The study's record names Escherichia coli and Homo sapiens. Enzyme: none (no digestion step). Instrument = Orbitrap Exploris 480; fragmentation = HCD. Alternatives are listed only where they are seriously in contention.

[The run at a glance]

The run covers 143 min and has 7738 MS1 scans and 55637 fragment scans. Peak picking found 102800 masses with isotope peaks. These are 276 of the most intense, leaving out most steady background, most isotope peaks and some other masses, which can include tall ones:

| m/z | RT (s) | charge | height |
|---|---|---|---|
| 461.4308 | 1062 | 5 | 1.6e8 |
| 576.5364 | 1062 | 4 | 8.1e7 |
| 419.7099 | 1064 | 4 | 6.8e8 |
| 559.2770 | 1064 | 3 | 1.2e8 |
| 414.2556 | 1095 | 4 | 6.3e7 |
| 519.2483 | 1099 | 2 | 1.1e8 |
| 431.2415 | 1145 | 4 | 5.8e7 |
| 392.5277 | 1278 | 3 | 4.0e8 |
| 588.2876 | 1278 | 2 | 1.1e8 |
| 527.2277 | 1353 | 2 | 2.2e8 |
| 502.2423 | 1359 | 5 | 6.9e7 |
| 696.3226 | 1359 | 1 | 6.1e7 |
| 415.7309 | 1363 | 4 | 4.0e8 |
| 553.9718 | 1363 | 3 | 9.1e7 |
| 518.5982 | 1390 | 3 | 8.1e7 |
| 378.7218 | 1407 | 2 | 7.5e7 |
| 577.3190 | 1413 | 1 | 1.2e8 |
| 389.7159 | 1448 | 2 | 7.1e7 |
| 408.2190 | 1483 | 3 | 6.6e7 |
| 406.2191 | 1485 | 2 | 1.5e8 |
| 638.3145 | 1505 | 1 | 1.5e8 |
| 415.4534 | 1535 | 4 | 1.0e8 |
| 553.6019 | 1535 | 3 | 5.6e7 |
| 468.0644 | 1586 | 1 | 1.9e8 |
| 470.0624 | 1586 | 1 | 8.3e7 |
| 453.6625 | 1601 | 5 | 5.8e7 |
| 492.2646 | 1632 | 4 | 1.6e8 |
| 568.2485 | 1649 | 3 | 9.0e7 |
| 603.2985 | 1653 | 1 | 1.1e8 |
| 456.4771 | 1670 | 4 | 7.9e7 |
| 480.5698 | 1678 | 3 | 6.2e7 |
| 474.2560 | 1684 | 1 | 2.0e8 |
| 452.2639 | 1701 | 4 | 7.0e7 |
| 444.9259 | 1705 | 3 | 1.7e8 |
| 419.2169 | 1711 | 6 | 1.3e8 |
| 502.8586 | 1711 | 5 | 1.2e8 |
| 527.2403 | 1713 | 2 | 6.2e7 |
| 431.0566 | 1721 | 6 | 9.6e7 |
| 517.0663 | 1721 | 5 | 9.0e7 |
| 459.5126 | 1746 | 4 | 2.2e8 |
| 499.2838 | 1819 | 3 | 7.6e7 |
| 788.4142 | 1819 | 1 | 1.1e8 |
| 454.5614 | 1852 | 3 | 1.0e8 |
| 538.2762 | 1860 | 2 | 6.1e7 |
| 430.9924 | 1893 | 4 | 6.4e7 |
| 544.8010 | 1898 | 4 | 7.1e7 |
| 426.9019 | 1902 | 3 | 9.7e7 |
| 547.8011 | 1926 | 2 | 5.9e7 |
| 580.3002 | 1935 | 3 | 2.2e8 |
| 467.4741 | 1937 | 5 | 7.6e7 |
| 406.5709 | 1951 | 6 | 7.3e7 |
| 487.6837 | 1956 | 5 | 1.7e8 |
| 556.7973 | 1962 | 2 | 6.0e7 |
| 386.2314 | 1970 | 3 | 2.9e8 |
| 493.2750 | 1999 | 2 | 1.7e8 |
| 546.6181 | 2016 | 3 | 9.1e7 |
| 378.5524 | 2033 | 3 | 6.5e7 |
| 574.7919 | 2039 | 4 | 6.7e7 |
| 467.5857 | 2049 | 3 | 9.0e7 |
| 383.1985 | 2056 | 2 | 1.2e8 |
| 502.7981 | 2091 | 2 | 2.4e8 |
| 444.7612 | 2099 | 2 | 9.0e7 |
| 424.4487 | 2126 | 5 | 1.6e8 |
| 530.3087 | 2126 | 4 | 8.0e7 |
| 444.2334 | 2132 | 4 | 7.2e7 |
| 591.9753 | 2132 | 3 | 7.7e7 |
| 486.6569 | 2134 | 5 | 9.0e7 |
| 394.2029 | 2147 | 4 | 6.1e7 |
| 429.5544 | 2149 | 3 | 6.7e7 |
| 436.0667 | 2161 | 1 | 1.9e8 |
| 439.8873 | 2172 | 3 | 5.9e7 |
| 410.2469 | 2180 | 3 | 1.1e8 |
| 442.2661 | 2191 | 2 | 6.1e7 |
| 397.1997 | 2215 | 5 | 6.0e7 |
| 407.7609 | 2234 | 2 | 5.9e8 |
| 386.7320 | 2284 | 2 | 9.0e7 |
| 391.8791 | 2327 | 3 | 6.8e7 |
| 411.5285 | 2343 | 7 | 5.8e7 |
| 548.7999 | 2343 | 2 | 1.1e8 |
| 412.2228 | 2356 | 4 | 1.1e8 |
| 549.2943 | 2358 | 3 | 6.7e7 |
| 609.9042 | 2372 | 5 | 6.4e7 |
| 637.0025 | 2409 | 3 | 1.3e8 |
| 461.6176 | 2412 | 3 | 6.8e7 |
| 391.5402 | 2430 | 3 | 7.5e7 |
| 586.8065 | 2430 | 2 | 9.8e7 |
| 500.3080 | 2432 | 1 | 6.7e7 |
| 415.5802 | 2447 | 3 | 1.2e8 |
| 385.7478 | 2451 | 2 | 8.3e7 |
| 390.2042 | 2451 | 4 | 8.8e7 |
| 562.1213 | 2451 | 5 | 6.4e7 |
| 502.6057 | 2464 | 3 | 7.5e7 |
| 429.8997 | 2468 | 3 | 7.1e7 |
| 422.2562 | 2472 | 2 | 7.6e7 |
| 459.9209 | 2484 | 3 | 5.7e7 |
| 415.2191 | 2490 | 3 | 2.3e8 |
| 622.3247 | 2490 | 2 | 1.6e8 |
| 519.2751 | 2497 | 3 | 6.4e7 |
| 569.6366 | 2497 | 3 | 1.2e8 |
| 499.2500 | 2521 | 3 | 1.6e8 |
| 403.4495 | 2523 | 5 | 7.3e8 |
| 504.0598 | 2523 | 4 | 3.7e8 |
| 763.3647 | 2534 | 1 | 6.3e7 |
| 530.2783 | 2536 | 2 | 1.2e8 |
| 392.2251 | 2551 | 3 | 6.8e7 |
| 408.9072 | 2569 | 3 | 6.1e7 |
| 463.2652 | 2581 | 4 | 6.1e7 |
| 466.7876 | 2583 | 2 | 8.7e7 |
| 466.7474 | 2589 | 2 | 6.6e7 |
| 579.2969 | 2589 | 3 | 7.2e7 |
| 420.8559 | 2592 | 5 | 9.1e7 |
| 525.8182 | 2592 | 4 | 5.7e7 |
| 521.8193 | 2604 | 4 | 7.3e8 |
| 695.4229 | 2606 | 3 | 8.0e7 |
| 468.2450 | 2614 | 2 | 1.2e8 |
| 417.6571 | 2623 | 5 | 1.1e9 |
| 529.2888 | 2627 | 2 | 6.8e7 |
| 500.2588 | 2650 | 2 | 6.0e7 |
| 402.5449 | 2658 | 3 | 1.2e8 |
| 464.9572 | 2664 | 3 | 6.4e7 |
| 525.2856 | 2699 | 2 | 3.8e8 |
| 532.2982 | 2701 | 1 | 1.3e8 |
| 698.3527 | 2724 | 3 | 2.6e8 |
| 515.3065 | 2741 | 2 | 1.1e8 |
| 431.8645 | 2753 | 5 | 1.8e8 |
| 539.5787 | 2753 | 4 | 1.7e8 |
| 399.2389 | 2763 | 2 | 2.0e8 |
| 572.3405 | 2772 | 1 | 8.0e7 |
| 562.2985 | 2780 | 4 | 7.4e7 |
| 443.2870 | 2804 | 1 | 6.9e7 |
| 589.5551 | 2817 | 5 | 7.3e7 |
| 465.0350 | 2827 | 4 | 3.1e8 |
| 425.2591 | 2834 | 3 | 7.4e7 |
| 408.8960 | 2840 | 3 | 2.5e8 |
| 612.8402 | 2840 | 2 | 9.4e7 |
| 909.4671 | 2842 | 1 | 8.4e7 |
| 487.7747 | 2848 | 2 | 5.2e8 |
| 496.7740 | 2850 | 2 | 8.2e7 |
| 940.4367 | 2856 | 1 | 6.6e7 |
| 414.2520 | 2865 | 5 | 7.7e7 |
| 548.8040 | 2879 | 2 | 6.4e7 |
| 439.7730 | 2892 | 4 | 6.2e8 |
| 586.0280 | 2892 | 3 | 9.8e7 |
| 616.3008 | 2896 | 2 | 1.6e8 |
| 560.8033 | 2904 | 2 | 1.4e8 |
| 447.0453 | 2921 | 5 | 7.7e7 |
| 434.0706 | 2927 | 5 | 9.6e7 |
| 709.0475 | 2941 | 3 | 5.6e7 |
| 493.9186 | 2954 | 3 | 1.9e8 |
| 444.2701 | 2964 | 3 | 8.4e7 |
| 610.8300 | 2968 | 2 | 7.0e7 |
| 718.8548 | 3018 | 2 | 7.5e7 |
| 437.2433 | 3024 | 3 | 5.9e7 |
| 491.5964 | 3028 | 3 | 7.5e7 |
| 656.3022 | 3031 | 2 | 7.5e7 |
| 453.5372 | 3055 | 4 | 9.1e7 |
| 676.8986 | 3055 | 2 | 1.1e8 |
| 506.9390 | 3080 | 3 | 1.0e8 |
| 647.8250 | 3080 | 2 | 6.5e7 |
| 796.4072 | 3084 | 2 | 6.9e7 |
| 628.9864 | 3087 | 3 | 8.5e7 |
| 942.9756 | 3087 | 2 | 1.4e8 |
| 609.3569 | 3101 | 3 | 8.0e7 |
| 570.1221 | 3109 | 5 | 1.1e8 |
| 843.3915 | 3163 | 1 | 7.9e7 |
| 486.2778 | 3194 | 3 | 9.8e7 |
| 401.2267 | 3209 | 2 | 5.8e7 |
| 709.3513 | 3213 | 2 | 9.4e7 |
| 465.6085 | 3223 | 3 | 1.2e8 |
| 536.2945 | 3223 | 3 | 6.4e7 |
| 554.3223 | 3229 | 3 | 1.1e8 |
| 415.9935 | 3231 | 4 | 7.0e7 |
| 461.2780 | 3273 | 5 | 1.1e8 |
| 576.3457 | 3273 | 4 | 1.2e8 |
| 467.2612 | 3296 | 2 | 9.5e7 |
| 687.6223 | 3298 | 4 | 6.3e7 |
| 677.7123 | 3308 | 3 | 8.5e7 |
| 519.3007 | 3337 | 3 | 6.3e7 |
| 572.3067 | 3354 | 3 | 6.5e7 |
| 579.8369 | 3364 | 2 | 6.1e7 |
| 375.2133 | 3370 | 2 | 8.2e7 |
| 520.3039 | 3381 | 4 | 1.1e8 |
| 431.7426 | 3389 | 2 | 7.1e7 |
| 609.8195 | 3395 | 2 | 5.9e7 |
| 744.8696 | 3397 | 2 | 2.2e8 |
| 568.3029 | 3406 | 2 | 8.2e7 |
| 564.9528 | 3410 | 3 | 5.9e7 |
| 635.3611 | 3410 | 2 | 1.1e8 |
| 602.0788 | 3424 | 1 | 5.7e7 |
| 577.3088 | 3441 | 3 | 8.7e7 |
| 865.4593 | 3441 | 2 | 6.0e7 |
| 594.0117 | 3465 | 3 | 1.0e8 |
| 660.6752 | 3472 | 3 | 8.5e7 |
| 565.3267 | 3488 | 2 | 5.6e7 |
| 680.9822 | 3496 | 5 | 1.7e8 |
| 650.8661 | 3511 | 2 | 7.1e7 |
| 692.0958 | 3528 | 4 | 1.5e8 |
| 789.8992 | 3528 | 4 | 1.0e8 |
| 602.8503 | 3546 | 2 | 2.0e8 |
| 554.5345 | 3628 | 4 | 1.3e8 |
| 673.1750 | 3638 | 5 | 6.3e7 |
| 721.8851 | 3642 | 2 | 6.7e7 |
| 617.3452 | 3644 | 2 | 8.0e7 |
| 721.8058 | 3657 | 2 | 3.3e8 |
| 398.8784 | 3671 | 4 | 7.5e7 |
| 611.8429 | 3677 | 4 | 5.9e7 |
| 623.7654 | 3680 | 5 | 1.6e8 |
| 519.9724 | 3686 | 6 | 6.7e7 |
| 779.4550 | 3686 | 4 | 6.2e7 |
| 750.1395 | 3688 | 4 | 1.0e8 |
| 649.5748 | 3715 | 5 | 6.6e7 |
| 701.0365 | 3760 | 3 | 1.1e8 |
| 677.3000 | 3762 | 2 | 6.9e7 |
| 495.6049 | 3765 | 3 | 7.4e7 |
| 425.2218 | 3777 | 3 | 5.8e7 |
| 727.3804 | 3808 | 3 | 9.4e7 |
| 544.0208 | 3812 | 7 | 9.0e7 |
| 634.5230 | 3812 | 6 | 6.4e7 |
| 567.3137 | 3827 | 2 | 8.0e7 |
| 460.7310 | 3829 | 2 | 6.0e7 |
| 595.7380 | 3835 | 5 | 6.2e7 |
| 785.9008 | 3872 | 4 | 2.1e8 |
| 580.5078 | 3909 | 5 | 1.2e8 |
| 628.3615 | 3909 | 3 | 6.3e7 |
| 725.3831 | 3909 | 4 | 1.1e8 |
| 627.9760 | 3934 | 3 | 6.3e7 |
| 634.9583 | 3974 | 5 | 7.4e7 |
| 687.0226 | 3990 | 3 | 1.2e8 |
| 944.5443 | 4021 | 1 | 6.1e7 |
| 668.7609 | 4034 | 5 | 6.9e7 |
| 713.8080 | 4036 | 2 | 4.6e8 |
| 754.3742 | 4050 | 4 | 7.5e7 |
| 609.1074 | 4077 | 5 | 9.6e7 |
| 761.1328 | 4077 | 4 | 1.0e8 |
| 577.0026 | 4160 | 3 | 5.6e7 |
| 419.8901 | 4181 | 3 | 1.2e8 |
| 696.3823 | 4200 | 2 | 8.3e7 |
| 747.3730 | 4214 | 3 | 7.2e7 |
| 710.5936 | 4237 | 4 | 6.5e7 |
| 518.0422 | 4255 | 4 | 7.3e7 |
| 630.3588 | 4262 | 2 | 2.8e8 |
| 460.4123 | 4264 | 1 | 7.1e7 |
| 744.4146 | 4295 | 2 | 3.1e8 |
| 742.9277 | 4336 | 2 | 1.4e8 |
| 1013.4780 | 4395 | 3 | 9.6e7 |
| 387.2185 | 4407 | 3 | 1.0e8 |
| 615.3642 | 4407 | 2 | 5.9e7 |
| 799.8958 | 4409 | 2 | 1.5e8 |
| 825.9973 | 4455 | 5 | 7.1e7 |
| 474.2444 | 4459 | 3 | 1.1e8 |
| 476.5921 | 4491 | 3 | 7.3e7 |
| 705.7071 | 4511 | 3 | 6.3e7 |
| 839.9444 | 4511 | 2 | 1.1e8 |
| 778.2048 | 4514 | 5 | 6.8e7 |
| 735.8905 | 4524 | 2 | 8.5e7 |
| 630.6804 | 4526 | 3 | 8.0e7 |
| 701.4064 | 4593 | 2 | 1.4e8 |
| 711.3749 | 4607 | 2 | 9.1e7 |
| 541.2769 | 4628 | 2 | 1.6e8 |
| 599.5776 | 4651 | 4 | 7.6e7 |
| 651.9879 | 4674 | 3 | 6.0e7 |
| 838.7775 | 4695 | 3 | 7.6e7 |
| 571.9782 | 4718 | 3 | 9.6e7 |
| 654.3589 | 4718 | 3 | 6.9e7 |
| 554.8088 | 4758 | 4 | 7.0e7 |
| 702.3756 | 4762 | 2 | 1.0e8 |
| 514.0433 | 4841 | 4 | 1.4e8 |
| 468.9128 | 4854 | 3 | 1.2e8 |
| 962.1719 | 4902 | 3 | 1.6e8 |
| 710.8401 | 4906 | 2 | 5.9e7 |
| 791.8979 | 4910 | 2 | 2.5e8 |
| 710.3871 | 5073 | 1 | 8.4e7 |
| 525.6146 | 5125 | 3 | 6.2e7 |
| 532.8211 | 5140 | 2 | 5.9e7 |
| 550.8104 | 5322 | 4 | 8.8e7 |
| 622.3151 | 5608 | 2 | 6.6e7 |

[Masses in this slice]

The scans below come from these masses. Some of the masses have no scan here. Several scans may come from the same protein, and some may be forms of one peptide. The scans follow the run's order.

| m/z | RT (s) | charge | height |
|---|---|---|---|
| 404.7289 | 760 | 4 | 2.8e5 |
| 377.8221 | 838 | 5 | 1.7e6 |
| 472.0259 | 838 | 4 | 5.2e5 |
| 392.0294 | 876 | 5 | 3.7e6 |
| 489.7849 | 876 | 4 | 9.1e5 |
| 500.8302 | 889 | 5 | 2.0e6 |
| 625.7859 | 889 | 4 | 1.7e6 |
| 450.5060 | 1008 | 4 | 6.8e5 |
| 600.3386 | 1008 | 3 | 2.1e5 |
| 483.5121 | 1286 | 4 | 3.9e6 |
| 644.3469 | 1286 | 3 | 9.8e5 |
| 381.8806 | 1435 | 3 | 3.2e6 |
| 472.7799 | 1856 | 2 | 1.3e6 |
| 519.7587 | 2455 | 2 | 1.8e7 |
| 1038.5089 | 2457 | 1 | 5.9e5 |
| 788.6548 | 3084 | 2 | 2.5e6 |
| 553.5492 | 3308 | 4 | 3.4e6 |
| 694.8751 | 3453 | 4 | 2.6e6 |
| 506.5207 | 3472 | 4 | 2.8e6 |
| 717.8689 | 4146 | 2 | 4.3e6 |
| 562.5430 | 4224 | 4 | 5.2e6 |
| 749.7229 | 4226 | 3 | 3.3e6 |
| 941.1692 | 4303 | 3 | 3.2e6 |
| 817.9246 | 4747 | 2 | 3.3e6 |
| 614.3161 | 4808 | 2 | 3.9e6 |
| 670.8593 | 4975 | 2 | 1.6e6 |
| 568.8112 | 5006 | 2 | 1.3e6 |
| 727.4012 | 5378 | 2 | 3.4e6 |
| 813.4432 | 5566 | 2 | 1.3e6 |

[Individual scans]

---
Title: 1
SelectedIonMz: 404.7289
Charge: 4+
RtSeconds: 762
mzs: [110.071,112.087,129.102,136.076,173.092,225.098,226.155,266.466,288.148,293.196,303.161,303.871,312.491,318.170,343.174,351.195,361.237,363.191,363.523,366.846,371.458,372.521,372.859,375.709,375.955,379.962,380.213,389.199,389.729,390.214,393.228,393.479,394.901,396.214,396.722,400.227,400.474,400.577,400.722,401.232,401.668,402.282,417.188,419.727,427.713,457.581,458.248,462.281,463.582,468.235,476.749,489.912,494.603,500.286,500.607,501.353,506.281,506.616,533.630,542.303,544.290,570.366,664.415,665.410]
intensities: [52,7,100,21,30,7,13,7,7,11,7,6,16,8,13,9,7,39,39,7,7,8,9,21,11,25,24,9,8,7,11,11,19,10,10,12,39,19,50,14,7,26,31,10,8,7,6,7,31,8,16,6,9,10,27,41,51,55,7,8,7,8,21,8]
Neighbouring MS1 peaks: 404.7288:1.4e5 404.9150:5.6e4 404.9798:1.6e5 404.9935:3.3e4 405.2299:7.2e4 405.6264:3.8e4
Best match: RMEKRHNYVRKV (prob. 99%)
Ions assigned:
- 110.071: immonium H
- 112.087: immonium R-NH3
- 136.076: immonium Y
- 288.148: b2
- 318.170: b7^3
- 351.195: b5^2
- 372.521: b8^3
- 372.859: b8^3+i
- 389.199: a3
- 389.729: y6^2
- 400.227: prec-H2O^4
- 400.474: prec-NH3^4
- 400.577: y9^3
- 400.722: prec-NH3^4+i
- 402.282: y3
- 417.188: b3
- 419.727: b6^2
- 457.581: b10^3
- 468.235: b7-NH3^2
- 476.749: b7^2
- 500.286: b11^3
- 501.353: y4
- 664.415: y5

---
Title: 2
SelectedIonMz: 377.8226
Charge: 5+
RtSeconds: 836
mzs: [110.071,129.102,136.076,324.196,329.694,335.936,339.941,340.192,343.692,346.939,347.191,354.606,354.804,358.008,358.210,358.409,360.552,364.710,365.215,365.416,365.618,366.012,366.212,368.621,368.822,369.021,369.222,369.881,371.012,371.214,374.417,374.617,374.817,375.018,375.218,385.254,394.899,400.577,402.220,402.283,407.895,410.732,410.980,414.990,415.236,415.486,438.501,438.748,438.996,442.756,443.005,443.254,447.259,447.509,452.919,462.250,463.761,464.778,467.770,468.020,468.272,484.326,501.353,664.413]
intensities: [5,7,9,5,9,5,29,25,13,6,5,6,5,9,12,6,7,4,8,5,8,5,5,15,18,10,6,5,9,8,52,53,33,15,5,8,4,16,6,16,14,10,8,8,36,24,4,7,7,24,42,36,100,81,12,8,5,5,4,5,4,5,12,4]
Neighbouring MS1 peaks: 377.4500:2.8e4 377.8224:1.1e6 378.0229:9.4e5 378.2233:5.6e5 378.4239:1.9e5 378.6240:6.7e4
Relative to scan 1, the neutral mass is about 269.19 Da heavier. Shared peaks include scan 1's y3, y4, y5 and y9^3. Shifted by that mass, divided by the ion's charge: scan 1's b7^3 to 407.895 (b9^3 here), b8^3 to 462.250 (b10^3 here).
Best match: RLRMEKRHNYVRKV (prob. 90%)
Ions assigned:
- 110.071: immonium H
- 136.076: immonium Y
- 324.196: b7^3
- 343.692: b5^2
- 369.881: b8^3
- 374.417: prec-NH3^5
- 374.617: prec-NH3^5+i
- 374.817: prec-NH3^5+2i
- 375.018: prec-NH3^5+3i
- 385.254: y3-NH3
- 400.577: y9^3
- 402.283: y3
- 407.895: b9^3
- 462.250: b10^3
- 484.326: y4-NH3
- 501.353: y4
- 664.413: y5

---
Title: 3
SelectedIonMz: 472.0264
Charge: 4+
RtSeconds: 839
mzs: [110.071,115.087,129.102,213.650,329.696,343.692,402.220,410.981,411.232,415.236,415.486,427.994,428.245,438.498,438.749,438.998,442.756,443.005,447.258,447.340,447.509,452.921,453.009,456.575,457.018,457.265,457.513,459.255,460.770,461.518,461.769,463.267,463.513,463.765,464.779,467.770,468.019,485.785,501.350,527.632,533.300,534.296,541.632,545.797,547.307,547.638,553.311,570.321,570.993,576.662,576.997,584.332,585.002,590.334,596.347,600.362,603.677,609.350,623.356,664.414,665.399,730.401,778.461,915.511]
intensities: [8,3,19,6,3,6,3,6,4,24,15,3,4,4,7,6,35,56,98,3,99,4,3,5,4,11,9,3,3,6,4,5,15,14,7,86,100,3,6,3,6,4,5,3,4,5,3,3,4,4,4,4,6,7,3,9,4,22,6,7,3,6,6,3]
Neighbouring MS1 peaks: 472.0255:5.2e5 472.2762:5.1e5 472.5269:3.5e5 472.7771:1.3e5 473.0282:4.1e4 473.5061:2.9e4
Same neutral mass as scan 2, at another charge and at about the same time. The peaks in common include scan 2's b5^2, y4 and y5.
Best match: RLRMEKRHNYVRKV (prob. 99%)
Ions assigned:
- 110.071: immonium H
- 213.650: b3^2
- 343.692: b5^2
- 467.770: prec-NH3^4
- 468.019: prec-NH3^4+i
- 485.785: b7^2
- 501.350: y4
- 547.307: b12^3
- 547.638: b12^3+i
- 576.997: y13^3
- 600.362: y9^2
- 664.414: y5
- 730.401: y11^2
- 778.461: y6
- 915.511: y7

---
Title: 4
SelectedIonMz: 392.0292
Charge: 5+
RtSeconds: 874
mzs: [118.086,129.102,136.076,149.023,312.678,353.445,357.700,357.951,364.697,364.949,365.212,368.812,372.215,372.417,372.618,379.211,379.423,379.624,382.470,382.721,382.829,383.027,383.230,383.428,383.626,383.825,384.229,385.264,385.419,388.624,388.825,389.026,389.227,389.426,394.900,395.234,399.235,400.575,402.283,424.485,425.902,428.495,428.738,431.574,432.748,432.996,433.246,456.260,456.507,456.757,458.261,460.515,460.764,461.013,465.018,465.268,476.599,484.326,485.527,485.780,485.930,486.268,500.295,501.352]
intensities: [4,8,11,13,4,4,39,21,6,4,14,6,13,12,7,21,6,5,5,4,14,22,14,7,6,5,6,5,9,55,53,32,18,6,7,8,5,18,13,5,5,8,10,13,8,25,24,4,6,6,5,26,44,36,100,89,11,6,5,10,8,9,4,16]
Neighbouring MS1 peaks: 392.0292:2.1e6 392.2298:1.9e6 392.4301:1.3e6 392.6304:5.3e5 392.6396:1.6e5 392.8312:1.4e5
Relative to scan 2, the neutral mass is about 71.03 Da heavier. Shared peaks include scan 2's y3, y4 and y9^3. Shifted by that mass, divided by the ion's charge: that scan's b5^2 to 379.211 (b6^2 here), b9^3 to 431.574 (b10^3 here), b10^3 to 485.930 (b11^3 here).
Best match: ARLRMEKRHNYVRKV (prob. 90%)
Ions assigned:
- 118.086: y1
- 136.076: immonium Y
- 379.211: b6^2
- 388.624: prec-NH3^5
- 388.825: prec-NH3^5+i
- 389.026: prec-NH3^5+2i
- 389.227: prec-NH3^5+3i
- 400.575: y9^3
- 402.283: y3
- 431.574: b10^3
- 458.261: y7^2
- 484.326: y4-NH3
- 485.930: b11^3
- 486.268: b11^3+i
- 501.352: y4

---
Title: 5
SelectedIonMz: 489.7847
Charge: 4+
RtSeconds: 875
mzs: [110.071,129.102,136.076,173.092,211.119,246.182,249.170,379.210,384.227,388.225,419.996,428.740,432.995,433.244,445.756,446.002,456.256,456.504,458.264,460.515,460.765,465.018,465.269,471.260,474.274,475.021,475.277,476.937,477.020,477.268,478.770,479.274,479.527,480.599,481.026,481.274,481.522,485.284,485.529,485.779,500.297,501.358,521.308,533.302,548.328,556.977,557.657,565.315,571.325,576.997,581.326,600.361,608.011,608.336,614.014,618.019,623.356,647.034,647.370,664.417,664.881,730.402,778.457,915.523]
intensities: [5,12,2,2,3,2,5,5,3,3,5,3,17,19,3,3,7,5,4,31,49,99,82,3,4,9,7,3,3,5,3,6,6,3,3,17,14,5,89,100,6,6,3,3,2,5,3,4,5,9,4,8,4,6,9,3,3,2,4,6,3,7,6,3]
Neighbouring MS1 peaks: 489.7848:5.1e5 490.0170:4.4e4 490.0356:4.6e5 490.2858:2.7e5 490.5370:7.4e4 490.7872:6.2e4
Same neutral mass as scan 4, at another charge and at about the same time. The peaks in common include scan 4's b6^2, y4 and y7^2.
Best match: ARLRMEKRHNYVRKV (prob. 99%)
Ions assigned:
- 110.071: immonium H
- 136.076: immonium Y
- 211.119: b2-NH3
- 246.182: y2
- 249.170: b4^2
- 379.210: b6^2
- 458.264: y7^2
- 485.284: prec-H2O^4
- 485.529: prec-NH3^4
- 485.779: prec-NH3^4+i
- 501.358: y4
- 521.308: b8^2
- 576.997: y13^3
- 581.326: b9-NH3^2
- 600.361: y9^2
- 664.417: y5
- 664.881: y10^2
- 730.402: y11^2
- 778.457: y6
- 915.523: y7

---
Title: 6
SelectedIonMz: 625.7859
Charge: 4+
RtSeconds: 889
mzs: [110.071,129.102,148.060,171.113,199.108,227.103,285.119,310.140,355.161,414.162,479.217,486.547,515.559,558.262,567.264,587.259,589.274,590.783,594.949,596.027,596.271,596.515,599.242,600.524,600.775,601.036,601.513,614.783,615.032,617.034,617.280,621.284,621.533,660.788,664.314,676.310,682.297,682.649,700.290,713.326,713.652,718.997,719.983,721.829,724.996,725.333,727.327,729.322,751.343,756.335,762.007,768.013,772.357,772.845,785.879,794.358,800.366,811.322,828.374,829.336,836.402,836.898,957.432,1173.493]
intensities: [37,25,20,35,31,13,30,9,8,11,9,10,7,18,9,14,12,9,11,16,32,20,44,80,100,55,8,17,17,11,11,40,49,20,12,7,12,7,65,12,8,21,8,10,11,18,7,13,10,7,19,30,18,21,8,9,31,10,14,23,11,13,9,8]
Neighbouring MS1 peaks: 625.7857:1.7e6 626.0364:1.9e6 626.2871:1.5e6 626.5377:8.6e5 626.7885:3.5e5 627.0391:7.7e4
Best match: TPEQEKDKSHFTDKETGQEHE (prob. 99%)
Ions assigned:
- 110.071: immonium H
- 148.060: y1
- 171.113: a2
- 199.108: b2
- 227.103: int. PE
- 285.119: y2
- 310.140: b3-H2O
- 355.161: int. PEQ
- 414.162: y3
- 479.217: y8^2
- 486.547: y12^3
- 515.559: y13^3
- 558.262: y14^3
- 587.259: y10^2
- 590.783: b10^2
- 599.242: y5
- 600.524: y20^4
- 600.775: y20^4+i
- 621.284: prec-H2O^4
- 621.533: prec-NH3^4
- 660.788: y11^2
- 664.314: b11^2
- 700.290: y6
- 724.996: y18^3
- 725.333: y18^3+i
- 727.327: int. PEQEKD
- 729.322: y12^2
- 768.013: y19^3
- 772.357: b13^2
- 772.845: y13^2
- 800.366: y20^3
- 811.322: y7-H2O
- 828.374: b7
- 829.336: y7
- 836.402: b14^2
- 836.898: b14^2+i
- 957.432: y8
- 1173.493: y10

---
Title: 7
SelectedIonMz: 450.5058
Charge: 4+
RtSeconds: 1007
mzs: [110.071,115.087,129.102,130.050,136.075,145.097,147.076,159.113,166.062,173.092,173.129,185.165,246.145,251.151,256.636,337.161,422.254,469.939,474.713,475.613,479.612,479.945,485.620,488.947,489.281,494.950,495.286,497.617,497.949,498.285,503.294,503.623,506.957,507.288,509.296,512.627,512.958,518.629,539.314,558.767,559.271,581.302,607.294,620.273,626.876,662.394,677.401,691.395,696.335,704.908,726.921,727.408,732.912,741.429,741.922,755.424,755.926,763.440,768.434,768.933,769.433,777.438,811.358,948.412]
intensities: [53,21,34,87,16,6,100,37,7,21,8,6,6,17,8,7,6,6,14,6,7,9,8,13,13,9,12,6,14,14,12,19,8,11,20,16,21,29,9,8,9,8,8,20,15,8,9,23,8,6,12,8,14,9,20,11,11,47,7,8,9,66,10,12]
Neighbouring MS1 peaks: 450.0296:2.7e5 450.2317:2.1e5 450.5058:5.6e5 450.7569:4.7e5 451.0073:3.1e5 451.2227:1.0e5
Best match: KRHNYVRKVAETAVQ (prob. 90%)
Ions assigned:
- 110.071: immonium H
- 130.050: y1-NH3
- 136.075: immonium Y
- 145.097: int. TA-CO
- 147.076: y1
- 173.092: int. TA
- 246.145: y2
- 494.950: b12^3
- 495.286: b12^3+i
- 518.629: b13^3
- 626.876: b10^2
- 691.395: b11^2
- 732.912: b12-H2O^2
- 741.922: b12^2
- 768.434: b13-H2O^2
- 768.933: b13-NH3^2
- 769.433: b13-NH3^2+i
- 777.438: b13^2

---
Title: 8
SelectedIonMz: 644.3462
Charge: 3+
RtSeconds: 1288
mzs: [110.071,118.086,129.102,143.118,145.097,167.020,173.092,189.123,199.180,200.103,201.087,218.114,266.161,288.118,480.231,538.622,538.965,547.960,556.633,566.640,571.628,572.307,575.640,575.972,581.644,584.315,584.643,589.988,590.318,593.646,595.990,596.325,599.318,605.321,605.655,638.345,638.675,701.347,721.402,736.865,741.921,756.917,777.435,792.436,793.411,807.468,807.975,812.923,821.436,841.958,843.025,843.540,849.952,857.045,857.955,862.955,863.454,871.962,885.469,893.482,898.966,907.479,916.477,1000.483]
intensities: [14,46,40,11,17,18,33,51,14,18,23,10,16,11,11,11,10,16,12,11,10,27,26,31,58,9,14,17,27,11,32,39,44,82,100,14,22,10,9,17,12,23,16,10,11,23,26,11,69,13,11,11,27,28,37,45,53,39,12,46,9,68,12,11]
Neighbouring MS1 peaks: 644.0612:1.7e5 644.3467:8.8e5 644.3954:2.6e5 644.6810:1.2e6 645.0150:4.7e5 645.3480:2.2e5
Best match: MEKRHNYVRKVAETAV (prob. 90%)
Ions assigned:
- 110.071: immonium H
- 118.086: y1
- 189.123: y2
- 480.231: b7^2
- 638.345: prec-H2O^3
- 638.675: prec-NH3^3
- 721.402: b11^2
- 756.917: b12^2
- 812.923: b13-NH3^2
- 821.436: b13^2
- 862.955: b14-H2O^2
- 863.454: b14-NH3^2
- 871.962: b14^2
- 898.966: b15-NH3^2
- 907.479: b15^2

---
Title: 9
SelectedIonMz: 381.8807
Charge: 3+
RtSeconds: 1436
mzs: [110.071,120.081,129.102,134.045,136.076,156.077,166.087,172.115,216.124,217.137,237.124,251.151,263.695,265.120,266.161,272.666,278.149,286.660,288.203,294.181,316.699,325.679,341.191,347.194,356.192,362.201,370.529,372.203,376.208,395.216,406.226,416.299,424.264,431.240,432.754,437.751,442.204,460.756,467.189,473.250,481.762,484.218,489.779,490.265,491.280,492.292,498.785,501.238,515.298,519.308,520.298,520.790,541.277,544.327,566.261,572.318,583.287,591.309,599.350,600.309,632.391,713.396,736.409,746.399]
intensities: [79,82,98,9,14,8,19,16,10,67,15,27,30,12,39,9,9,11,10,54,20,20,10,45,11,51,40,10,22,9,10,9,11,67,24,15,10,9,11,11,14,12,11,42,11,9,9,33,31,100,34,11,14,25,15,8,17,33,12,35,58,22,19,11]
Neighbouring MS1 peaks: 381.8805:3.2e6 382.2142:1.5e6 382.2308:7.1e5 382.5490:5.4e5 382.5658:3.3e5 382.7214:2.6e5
Best match: NTREVLHKF (prob. 99%)
Ions assigned:
- 110.071: immonium H
- 120.081: immonium F
- 166.087: y1
- 216.124: y3^2
- 272.666: y4^2
- 294.181: y2
- 372.203: b3
- 376.208: prec-NH3^3
- 431.240: y3
- 473.250: a4
- 484.218: b4-NH3
- 489.779: b8^2
- 501.238: b4
- 515.298: y8^2
- 544.327: y4
- 572.318: prec^2
- 583.287: b5-NH3
- 600.309: b5
- 713.396: b6

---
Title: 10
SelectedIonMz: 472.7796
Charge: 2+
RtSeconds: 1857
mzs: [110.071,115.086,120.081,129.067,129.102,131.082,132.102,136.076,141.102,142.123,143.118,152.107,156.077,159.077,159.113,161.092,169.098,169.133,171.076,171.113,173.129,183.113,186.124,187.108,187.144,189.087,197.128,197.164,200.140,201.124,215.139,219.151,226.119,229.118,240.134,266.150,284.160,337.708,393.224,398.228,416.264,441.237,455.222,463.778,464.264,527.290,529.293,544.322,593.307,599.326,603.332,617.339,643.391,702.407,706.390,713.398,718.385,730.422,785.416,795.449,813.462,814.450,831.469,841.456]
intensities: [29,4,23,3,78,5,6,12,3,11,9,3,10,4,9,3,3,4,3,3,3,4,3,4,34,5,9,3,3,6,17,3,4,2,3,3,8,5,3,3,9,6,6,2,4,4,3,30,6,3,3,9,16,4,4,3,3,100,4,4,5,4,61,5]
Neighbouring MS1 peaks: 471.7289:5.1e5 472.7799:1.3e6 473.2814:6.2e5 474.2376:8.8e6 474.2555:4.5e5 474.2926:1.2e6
Best match: ITSVQQRL (prob. 99%)
Ions assigned:
- 132.102: y1
- 159.113: int. SV-CO
- 161.092: int. TS-CO
- 169.098: int. SV-H2O
- 171.076: int. TS-H2O
- 187.108: int. SV
- 187.144: a2
- 189.087: int. TS
- 197.128: b2-H2O
- 215.139: b2
- 284.160: b3-H2O
- 398.228: b7-H2O^2
- 416.264: y3
- 463.778: prec-H2O^2
- 464.264: prec-NH3^2
- 527.290: y4-NH3
- 529.293: b5
- 544.322: y4
- 643.391: y5
- 713.398: y6-NH3
- 730.422: y6
- 795.449: b7-H2O
- 813.462: b7
- 814.450: y7-NH3
- 831.469: y7

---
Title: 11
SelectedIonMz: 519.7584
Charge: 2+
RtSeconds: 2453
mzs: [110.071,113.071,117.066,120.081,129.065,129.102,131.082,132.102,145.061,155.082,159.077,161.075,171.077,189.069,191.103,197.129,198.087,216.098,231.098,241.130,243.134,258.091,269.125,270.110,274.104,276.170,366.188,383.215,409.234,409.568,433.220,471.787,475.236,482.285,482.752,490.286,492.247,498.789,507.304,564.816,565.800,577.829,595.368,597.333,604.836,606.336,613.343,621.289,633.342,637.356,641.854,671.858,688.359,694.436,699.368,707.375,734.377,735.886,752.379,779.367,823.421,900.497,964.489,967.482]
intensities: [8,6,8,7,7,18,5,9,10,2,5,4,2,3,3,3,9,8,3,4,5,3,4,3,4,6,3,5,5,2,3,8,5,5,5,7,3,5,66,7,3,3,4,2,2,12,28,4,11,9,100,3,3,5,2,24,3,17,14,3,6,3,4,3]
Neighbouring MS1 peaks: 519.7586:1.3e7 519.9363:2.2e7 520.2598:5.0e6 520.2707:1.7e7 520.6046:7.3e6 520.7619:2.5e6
Best match: AGSADFKTEL (prob. 99%)
Ions assigned:
- 120.081: immonium F
- 129.065: b2
- 132.102: y1
- 198.087: b3-H2O
- 216.098: b3
- 243.134: y2-H2O
- 269.125: b4-H2O
- 475.236: y9-H2O^2
- 490.286: y4
- 637.356: y5
- 734.377: y6-H2O
- 752.379: y6
- 823.421: y7
- 967.482: y9
Further peaks fit a co-eluting peptide: SGMGPDYRVLVHRA (3+, m/z 519.94): b2 145.061, y3 383.215, y4 482.285, y5 595.368, y6 694.436

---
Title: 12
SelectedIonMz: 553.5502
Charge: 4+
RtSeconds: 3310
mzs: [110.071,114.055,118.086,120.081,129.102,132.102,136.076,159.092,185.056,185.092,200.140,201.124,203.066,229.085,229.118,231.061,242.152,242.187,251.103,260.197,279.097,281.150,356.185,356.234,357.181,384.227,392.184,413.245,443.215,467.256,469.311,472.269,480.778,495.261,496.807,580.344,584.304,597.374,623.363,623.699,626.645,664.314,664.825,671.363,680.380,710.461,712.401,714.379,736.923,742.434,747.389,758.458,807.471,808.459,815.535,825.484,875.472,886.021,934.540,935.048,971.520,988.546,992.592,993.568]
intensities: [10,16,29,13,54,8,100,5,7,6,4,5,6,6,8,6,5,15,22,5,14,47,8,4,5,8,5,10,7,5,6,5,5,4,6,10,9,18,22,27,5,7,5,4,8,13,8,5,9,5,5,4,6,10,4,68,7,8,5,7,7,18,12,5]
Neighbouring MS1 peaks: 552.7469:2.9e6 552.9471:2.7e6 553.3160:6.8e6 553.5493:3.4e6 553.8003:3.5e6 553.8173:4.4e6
Best match: (+42.01)-ADDPSAADRNVEIWKIKKL (prob. 90%)
Ions assigned:
- 114.055: b1
- 132.102: y1
- 159.092: immonium W
- 229.085: b2
- 242.187: y2-H2O
- 260.197: y2
- 623.363: y16^3
- 623.699: y16^3+i
- 886.021: y15^2
- 934.540: y16^2
- 935.048: y16^2+i

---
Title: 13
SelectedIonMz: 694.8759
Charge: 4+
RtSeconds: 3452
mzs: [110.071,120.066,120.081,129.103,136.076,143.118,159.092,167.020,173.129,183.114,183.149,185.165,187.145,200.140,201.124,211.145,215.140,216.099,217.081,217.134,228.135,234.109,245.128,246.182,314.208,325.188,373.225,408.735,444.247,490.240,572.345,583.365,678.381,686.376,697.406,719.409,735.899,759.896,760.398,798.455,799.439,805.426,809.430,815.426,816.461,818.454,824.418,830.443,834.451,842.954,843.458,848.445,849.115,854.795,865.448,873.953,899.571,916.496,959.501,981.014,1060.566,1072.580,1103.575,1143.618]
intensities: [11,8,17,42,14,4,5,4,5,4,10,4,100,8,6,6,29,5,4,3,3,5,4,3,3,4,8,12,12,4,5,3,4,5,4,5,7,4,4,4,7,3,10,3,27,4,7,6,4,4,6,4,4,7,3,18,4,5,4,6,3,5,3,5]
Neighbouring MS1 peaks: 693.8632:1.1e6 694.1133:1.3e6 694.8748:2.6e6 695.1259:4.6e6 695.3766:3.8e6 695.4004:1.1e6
Best match: TIVTEEGKEKKVNIDFEPFKPINT (prob. 90%)
Ions assigned:
- 120.066: y1
- 120.081: immonium F
- 173.129: int. VT-CO
- 183.114: int. VT-H2O
- 183.149: int. PI-CO
- 187.145: a2
- 200.140: int. NI-CO
- 201.124: int. VT
- 211.145: int. PI
- 215.140: b2
- 216.099: y2-H2O
- 217.081: y2-NH3
- 217.134: int. PF-CO
- 228.135: int. NI
- 234.109: y2
- 245.128: int. PF
- 314.208: b3
- 325.188: int. PIN
- 373.225: int. PFK
- 408.735: y7^2
- 444.247: y4
- 572.345: y5
- 583.365: int. PFKPI
- 697.406: int. PFKPIN
- 719.409: y6
- 798.455: y7-H2O
- 799.439: y7-NH3
- 816.461: y7
- 834.451: b15-NH3^2
- 842.954: b15^2
- 843.458: b15^2+i
- 854.795: y22^3
- 916.496: b16^2
- 981.014: b17^2

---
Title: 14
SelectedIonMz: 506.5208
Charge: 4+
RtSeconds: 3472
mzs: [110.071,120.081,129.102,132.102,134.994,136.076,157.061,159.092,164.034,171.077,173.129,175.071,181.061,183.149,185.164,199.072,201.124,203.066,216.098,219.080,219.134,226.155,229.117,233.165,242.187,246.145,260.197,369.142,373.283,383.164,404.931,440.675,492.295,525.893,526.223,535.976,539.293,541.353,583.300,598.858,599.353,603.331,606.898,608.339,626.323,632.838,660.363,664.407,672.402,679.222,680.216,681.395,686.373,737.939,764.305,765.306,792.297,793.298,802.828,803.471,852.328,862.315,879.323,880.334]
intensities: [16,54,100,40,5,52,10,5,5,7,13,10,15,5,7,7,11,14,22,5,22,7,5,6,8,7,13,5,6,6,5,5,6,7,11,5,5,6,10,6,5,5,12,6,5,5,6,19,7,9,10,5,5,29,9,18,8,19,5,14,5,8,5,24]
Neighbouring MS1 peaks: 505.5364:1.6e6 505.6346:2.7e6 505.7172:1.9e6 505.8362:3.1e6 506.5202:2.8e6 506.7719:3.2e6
Best match: SQSDMFDQRLQSKVLKL (prob. 98%)
Ions assigned:
- 120.081: immonium F
- 132.102: y1
- 199.072: b2-NH3
- 216.098: b2
- 242.187: y2-H2O
- 260.197: y2
- 373.283: y3
- 404.931: y10^3
- 492.295: y12^3
- 535.976: y13^3
- 603.331: y15^3
- 606.898: y10^2
- 664.407: y11^2
- 737.939: y12^2

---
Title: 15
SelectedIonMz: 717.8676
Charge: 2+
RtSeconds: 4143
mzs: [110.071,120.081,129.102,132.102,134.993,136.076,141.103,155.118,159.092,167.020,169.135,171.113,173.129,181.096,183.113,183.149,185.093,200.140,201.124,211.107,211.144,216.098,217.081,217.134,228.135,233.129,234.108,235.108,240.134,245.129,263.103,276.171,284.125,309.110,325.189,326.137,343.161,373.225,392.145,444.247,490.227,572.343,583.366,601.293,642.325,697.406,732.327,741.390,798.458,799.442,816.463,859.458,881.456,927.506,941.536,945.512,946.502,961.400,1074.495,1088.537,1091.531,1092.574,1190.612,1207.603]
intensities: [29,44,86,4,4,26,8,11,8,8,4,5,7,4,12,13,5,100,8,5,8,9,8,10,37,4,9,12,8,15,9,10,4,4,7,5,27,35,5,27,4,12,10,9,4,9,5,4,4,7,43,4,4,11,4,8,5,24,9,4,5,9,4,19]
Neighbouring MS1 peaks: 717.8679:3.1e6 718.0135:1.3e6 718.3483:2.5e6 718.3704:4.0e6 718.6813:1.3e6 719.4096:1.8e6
Relative to scan 13, this peptide measures about 1341.75 Da lighter. Shared peaks include that scan's y2, y4, y5 and y7.
Best match: NIDFEPFKPINT (prob. 99%)
Ions assigned:
- 120.081: immonium F
- 183.149: int. PI-CO
- 200.140: a2
- 211.107: b2-NH3
- 211.144: int. PI
- 216.098: y2-H2O
- 217.081: y2-NH3
- 217.134: int. PF-CO
- 228.135: b2
- 234.108: y2
- 235.108: int. DF-CO
- 245.129: int. PF
- 263.103: int. DF
- 276.171: int. FK
- 325.189: int. PIN
- 326.137: b3-NH3
- 343.161: b3
- 373.225: int. PFK
- 392.145: int. DFE
- 444.247: y4
- 490.227: b4
- 572.343: y5
- 697.406: int. PFKPIN
- 798.458: y7-H2O
- 799.442: y7-NH3
- 816.463: y7
- 927.506: y8-H2O
- 945.512: y8
- 1088.537: b9
- 1092.574: y9
- 1207.603: y10

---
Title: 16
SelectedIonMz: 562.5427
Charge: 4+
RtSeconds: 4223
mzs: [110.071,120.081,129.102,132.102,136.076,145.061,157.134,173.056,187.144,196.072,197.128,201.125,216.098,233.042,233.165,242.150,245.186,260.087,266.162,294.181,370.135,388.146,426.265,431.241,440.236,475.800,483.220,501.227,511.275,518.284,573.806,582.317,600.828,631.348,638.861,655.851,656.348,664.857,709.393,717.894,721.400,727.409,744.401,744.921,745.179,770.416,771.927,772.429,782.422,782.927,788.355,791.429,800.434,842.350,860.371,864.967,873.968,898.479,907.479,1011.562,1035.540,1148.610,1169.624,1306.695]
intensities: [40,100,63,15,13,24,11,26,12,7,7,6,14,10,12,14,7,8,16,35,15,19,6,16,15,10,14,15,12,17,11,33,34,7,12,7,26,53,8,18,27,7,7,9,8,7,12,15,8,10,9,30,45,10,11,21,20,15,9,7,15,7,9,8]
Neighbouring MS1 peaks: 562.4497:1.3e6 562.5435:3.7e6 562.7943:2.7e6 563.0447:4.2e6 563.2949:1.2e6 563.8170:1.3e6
Best match: DGSGALFGTLQGNTREVLHKF (prob. 99%)
Ions assigned:
- 110.071: immonium H
- 120.081: immonium F
- 145.061: a2
- 173.056: b2
- 216.098: int. NT
- 242.150: int. LQ
- 260.087: b3
- 266.162: int. HK
- 294.181: y2
- 370.135: b5-H2O
- 388.146: b5
- 431.241: y3
- 483.220: b6-H2O
- 501.227: b6
- 600.828: y10^2
- 655.851: y11-H2O^2
- 656.348: y11-NH3^2
- 664.857: y11^2
- 721.400: y12^2
- 771.927: y13^2
- 772.429: y6
- 788.355: b9-H2O
- 791.429: y14-H2O^2
- 800.434: y14^2
- 864.967: y15-H2O^2
- 873.968: y15^2

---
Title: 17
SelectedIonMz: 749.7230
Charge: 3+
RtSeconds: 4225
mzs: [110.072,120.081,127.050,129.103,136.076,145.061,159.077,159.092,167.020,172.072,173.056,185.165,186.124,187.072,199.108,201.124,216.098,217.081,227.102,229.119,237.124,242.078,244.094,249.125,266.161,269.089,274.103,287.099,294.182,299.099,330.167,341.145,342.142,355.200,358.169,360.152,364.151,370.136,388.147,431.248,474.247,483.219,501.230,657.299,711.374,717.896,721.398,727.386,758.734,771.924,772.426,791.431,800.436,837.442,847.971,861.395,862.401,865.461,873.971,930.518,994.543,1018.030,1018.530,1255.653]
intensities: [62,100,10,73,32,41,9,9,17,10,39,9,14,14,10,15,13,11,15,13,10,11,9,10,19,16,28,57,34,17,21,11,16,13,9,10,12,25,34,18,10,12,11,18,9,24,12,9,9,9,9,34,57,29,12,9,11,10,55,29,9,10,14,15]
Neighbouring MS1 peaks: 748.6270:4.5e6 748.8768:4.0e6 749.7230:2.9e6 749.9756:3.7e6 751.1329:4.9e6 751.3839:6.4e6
Same neutral mass as scan 16, in a different charge state and at about the same time. Shared peaks include scan 16's b2, b5, b6, y2, y12^2, y13^2, y14^2 and y15^2.
Best match: DGSGALFGTLQGNTREVLHKF (prob. 99%)
Ions assigned:
- 110.072: immonium H
- 120.081: immonium F
- 145.061: a2
- 159.077: int. GT
- 172.072: int. GN
- 173.056: b2
- 201.124: int. EV-CO
- 216.098: int. NT
- 229.119: int. EV
- 242.078: b3-H2O
- 266.161: int. HK
- 294.182: y2
- 299.099: b4-H2O
- 360.152: a5
- 370.136: b5-H2O
- 388.147: b5
- 483.219: b6-H2O
- 501.230: b6
- 721.398: y12^2
- 771.924: y13^2
- 772.426: y13^2+i
- 791.431: y14-H2O^2
- 800.436: y14^2
- 865.461: y15-NH3^2
- 873.971: y15^2
- 930.518: y16^2
- 994.543: y18^2

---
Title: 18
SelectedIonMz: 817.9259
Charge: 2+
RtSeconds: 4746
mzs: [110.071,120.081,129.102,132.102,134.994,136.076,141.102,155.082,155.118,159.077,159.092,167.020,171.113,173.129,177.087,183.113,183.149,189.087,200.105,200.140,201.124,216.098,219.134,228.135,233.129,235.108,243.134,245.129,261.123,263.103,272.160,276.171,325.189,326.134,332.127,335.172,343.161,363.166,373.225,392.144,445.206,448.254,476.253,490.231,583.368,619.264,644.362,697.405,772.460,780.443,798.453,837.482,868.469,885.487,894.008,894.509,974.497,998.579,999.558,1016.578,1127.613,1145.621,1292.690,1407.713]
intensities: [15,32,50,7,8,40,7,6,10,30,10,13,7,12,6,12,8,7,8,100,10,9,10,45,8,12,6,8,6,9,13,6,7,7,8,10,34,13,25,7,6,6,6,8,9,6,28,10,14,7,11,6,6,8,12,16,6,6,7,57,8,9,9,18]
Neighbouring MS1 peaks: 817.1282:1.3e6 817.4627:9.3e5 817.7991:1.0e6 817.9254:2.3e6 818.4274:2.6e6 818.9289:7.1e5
Compared with scan 15, this peptide measures about 200.12 Da heavier. Shared peaks include scan 15's b2, b3 and b4. Moved by the same mass: scan 15's y4 to 644.362 (y6 here), y5 to 772.460 (y7 here), y7 to 1016.578 (y9 here), y8 to 1145.621 (y10 here), y9 to 1292.690 (y11 here).
Best match: NIDFEPFKPINTSL (prob. 99%)
Ions assigned:
- 120.081: immonium F
- 132.102: y1
- 189.087: int. TS
- 200.140: a2
- 201.124: y2-H2O
- 216.098: int. NT
- 219.134: y2
- 228.135: b2
- 235.108: int. DF-CO
- 245.129: int. PF
- 263.103: int. DF
- 276.171: int. FK
- 325.189: int. PIN
- 326.134: b3-NH3
- 343.161: b3
- 373.225: int. PFK
- 392.144: int. DFE
- 490.231: b4
- 644.362: y6
- 697.405: int. PFKPIN
- 772.460: y7
- 999.558: y9-NH3
- 1016.578: y9
- 1127.613: y10-H2O
- 1145.621: y10
- 1292.690: y11
- 1407.713: y12

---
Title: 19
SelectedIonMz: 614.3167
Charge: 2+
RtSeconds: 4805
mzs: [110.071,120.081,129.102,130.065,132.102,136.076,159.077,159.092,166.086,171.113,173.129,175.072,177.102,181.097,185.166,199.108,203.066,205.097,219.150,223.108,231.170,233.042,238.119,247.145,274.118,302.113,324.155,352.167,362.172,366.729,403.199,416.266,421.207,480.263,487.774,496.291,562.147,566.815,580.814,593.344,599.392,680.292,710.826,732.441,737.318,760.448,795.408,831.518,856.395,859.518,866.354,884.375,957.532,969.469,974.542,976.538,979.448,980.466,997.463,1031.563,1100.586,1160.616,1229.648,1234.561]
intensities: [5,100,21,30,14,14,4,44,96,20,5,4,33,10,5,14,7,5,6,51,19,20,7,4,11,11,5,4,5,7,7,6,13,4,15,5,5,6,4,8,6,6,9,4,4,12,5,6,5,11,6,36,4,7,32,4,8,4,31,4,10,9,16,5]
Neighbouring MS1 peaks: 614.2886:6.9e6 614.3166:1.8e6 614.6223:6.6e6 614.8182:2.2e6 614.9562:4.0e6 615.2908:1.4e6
Best match: SDDSKFGFIVI (prob. 99%)
Ions assigned:
- 120.081: immonium F
- 132.102: y1
- 175.072: a2
- 203.066: b2
- 231.170: y2
- 352.167: int. FGF
- 480.263: int. KFGF
- 680.292: b6
- 884.375: b8
- 969.469: a9
- 979.448: b9-H2O
- 997.463: b9

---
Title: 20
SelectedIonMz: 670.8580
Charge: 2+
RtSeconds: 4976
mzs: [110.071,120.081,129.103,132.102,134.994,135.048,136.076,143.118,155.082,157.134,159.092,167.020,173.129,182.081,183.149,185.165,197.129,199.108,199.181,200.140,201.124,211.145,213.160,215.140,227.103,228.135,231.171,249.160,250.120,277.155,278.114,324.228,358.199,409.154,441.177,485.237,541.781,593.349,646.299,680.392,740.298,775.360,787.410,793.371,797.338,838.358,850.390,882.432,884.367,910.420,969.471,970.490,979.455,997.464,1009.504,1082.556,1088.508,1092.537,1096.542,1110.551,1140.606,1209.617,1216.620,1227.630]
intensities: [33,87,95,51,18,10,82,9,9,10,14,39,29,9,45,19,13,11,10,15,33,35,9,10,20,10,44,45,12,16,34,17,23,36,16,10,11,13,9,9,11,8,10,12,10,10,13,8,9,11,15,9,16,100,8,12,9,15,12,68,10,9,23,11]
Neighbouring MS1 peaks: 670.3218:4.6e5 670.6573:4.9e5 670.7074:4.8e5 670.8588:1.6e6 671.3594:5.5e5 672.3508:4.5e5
Against scan 19, the neutral mass is about 113.08 Da heavier. Recurring here: that scan's y1 and y2. Shifted by that mass: that scan's b6 to 793.371 (b7 here), b8 to 997.464 (b9 here), b9 to 1110.551 (b10 here).
Best match: LSDDSKFGFIVI (prob. 99%)
Ions assigned:
- 120.081: immonium F
- 132.102: y1
- 173.129: a2
- 201.124: b2
- 213.160: y2-H2O
- 231.171: y2
- 646.299: b6
- 775.360: b7-H2O
- 793.371: b7
- 850.390: b8
- 969.471: a9
- 979.455: b9-H2O
- 997.464: b9
- 1082.556: a10
- 1092.537: b10-H2O
- 1110.551: b10
- 1140.606: y10
- 1209.617: b11
- 1227.630: y11

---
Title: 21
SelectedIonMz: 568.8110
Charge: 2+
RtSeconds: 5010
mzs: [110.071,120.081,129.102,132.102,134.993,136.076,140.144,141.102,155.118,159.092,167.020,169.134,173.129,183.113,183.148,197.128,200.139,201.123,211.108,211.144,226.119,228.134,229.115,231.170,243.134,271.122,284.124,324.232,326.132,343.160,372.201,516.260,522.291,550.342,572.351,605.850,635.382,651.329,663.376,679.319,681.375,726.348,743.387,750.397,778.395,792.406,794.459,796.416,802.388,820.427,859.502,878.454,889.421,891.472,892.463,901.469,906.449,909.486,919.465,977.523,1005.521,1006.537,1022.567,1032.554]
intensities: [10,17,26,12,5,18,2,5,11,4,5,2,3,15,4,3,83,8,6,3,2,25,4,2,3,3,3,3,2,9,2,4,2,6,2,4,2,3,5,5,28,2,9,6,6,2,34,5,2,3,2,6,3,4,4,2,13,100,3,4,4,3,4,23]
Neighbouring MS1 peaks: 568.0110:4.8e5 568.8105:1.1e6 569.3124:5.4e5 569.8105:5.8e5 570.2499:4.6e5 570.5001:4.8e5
Best match: NLDIMRYVL (prob. 99%)
Ions assigned:
- 132.102: y1
- 136.076: immonium Y
- 200.139: a2
- 211.108: b2-NH3
- 228.134: b2
- 231.170: y2
- 326.132: b3-NH3
- 343.160: b3
- 372.201: b6^2
- 516.260: int. DIMR
- 681.375: y5
- 743.387: b6
- 794.459: y6
- 878.454: a7
- 889.421: b7-NH3
- 891.472: y7-H2O
- 892.463: y7-NH3
- 906.449: b7
- 909.486: y7
- 977.523: a8
- 1005.521: b8
- 1022.567: y8

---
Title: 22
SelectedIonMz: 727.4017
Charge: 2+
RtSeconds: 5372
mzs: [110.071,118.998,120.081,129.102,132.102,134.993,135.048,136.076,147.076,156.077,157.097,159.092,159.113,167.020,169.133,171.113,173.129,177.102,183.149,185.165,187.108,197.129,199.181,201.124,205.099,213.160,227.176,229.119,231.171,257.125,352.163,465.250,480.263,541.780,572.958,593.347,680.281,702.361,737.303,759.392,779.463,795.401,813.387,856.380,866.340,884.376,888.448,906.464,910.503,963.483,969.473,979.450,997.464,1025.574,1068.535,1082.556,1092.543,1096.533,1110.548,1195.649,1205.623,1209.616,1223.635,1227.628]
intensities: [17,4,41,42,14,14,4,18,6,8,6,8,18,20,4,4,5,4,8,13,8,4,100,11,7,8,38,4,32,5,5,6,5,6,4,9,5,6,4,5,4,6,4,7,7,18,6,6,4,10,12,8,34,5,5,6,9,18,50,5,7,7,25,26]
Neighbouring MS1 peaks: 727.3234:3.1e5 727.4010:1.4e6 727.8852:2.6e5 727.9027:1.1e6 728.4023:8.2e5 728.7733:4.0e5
Relative to scan 20, the neutral mass is about 113.09 Da heavier. Shared peaks include that scan's y1, y2 and y11. Moved by the same mass: scan 20's b6 to 759.392 (b7 here), b7 to 906.464 (b8 here), b8 to 963.483 (b9 here), b9 to 1110.548 (b10 here), b10 to 1223.635 (b11 here).
Best match: LLSDDSKFGFIVI (prob. 99%)
Ions assigned:
- 120.081: immonium F
- 132.102: y1
- 173.129: int. LS-CO
- 177.102: int. FG-CO
- 199.181: a2
- 201.124: int. LS
- 205.099: int. FG
- 213.160: y2-H2O
- 227.176: b2
- 231.171: y2
- 465.250: int. FGFI
- 480.263: int. KFGF
- 759.392: b7
- 888.448: b8-H2O
- 906.464: b8
- 963.483: b9
- 1025.574: y9
- 1082.556: a10
- 1092.543: b10-H2O
- 1110.548: b10
- 1205.623: b11-H2O
- 1209.616: y11-H2O
- 1223.635: b11
- 1227.628: y11

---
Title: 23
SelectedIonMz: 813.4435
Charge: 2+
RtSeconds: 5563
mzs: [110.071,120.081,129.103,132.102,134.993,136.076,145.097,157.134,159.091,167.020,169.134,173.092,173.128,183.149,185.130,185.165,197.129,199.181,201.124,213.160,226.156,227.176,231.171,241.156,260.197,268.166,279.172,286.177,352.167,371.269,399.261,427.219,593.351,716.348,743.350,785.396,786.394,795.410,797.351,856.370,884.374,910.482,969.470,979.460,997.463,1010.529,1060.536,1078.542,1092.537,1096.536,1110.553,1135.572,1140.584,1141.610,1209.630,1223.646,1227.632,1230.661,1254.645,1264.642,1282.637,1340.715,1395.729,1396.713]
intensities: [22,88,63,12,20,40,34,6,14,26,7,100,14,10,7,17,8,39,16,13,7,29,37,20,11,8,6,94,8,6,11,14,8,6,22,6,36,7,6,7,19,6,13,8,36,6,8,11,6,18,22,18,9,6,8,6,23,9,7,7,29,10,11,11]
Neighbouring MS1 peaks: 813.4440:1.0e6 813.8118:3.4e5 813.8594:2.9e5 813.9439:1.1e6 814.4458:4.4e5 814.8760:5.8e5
Compared with scan 22, this peptide measures about 172.08 Da heavier. The peaks in common include scan 22's y1, y2 and y11. Shifted by that mass: that scan's b2 to 399.261 (b4 here), b8 to 1078.542 (b10 here), b9 to 1135.572 (b11 here), b10 to 1282.637 (b12 here), b11 to 1395.729 (b13 here).
Best match: TALLSDDSKFGFIVI (prob. 99%)
Ions assigned:
- 120.081: immonium F
- 132.102: y1
- 145.097: a2
- 157.134: int. AL-CO
- 173.092: b2
- 173.128: int. LS-CO
- 185.130: int. AL
- 199.181: int. LL-CO
- 201.124: int. LS
- 213.160: y2-H2O
- 227.176: int. LL
- 231.171: y2
- 268.166: b3-H2O
- 286.177: b3
- 352.167: int. FGF
- 371.269: a4
- 399.261: b4
- 716.348: b7
- 1060.536: b10-H2O
- 1078.542: b10
- 1135.572: b11
- 1227.632: y11
- 1254.645: a12
- 1282.637: b12
- 1340.715: y12
- 1395.729: b13

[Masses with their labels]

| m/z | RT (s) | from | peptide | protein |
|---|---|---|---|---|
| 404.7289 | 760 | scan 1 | RMEKRHNYVRKV | ETF1 |
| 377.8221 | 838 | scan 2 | RLRMEKRHNYVRKV | ETF1 |
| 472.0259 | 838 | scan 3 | RLRMEKRHNYVRKV | ETF1 |
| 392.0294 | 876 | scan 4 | ARLRMEKRHNYVRKV | ETF1 |
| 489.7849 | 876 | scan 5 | ARLRMEKRHNYVRKV | ETF1 |
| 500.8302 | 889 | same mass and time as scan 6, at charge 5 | TPEQEKDKSHFTDKETGQEHE | ETF1 |
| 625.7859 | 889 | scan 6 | TPEQEKDKSHFTDKETGQEHE | ETF1 |
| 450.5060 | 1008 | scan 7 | KRHNYVRKVAETAVQ | ETF1 |
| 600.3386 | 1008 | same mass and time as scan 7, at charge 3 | KRHNYVRKVAETAVQ | ETF1 |
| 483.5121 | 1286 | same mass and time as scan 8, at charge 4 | MEKRHNYVRKVAETAV | ETF1 |
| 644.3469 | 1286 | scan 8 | MEKRHNYVRKVAETAV | ETF1 |
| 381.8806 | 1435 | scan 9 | NTREVLHKF | ETF1 |
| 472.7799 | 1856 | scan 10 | ITSVQQRL | ETF1 |
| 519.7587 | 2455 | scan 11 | AGSADFKTEL | ETF1 |
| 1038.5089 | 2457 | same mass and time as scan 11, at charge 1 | AGSADFKTEL | ETF1 |
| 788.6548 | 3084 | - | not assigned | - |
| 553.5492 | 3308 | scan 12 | (+42.01)-ADDPSAADRNVEIWKIKKL | ETF1 |
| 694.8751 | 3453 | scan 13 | TIVTEEGKEKKVNIDFEPFKPINT | ETF1 |
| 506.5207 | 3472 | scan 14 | SQSDMFDQRLQSKVLKL | ETF1 |
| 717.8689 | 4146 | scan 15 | NIDFEPFKPINT | ETF1 |
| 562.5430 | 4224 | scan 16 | DGSGALFGTLQGNTREVLHKF | ETF1 |
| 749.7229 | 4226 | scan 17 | DGSGALFGTLQGNTREVLHKF | ETF1 |
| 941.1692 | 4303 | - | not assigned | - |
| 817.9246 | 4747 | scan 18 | NIDFEPFKPINTSL | ETF1 |
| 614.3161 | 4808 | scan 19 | SDDSKFGFIVI | ETF1 |
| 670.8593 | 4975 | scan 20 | LSDDSKFGFIVI | ETF1 |
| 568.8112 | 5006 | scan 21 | NLDIMRYVL | ETF1 |
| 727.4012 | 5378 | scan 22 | LLSDDSKFGFIVI | ETF1 |
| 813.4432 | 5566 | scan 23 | TALLSDDSKFGFIVI | ETF1 |

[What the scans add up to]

- Scans 1, 2, 3, 4, 5, 6, 7, 8, 9, 10, 11, 12, 13, 14, 15, 16, 17, 18, 19, 20, 21, 22 and 23: 20 peptides of Eukaryotic peptide chain release factor subunit 1 (ETF1, P62495). These scans cover residues 2-20, 75-82, 99-124, 137-172, 191-211, 227-253, 325-333 and 347-367 of its 437 residues.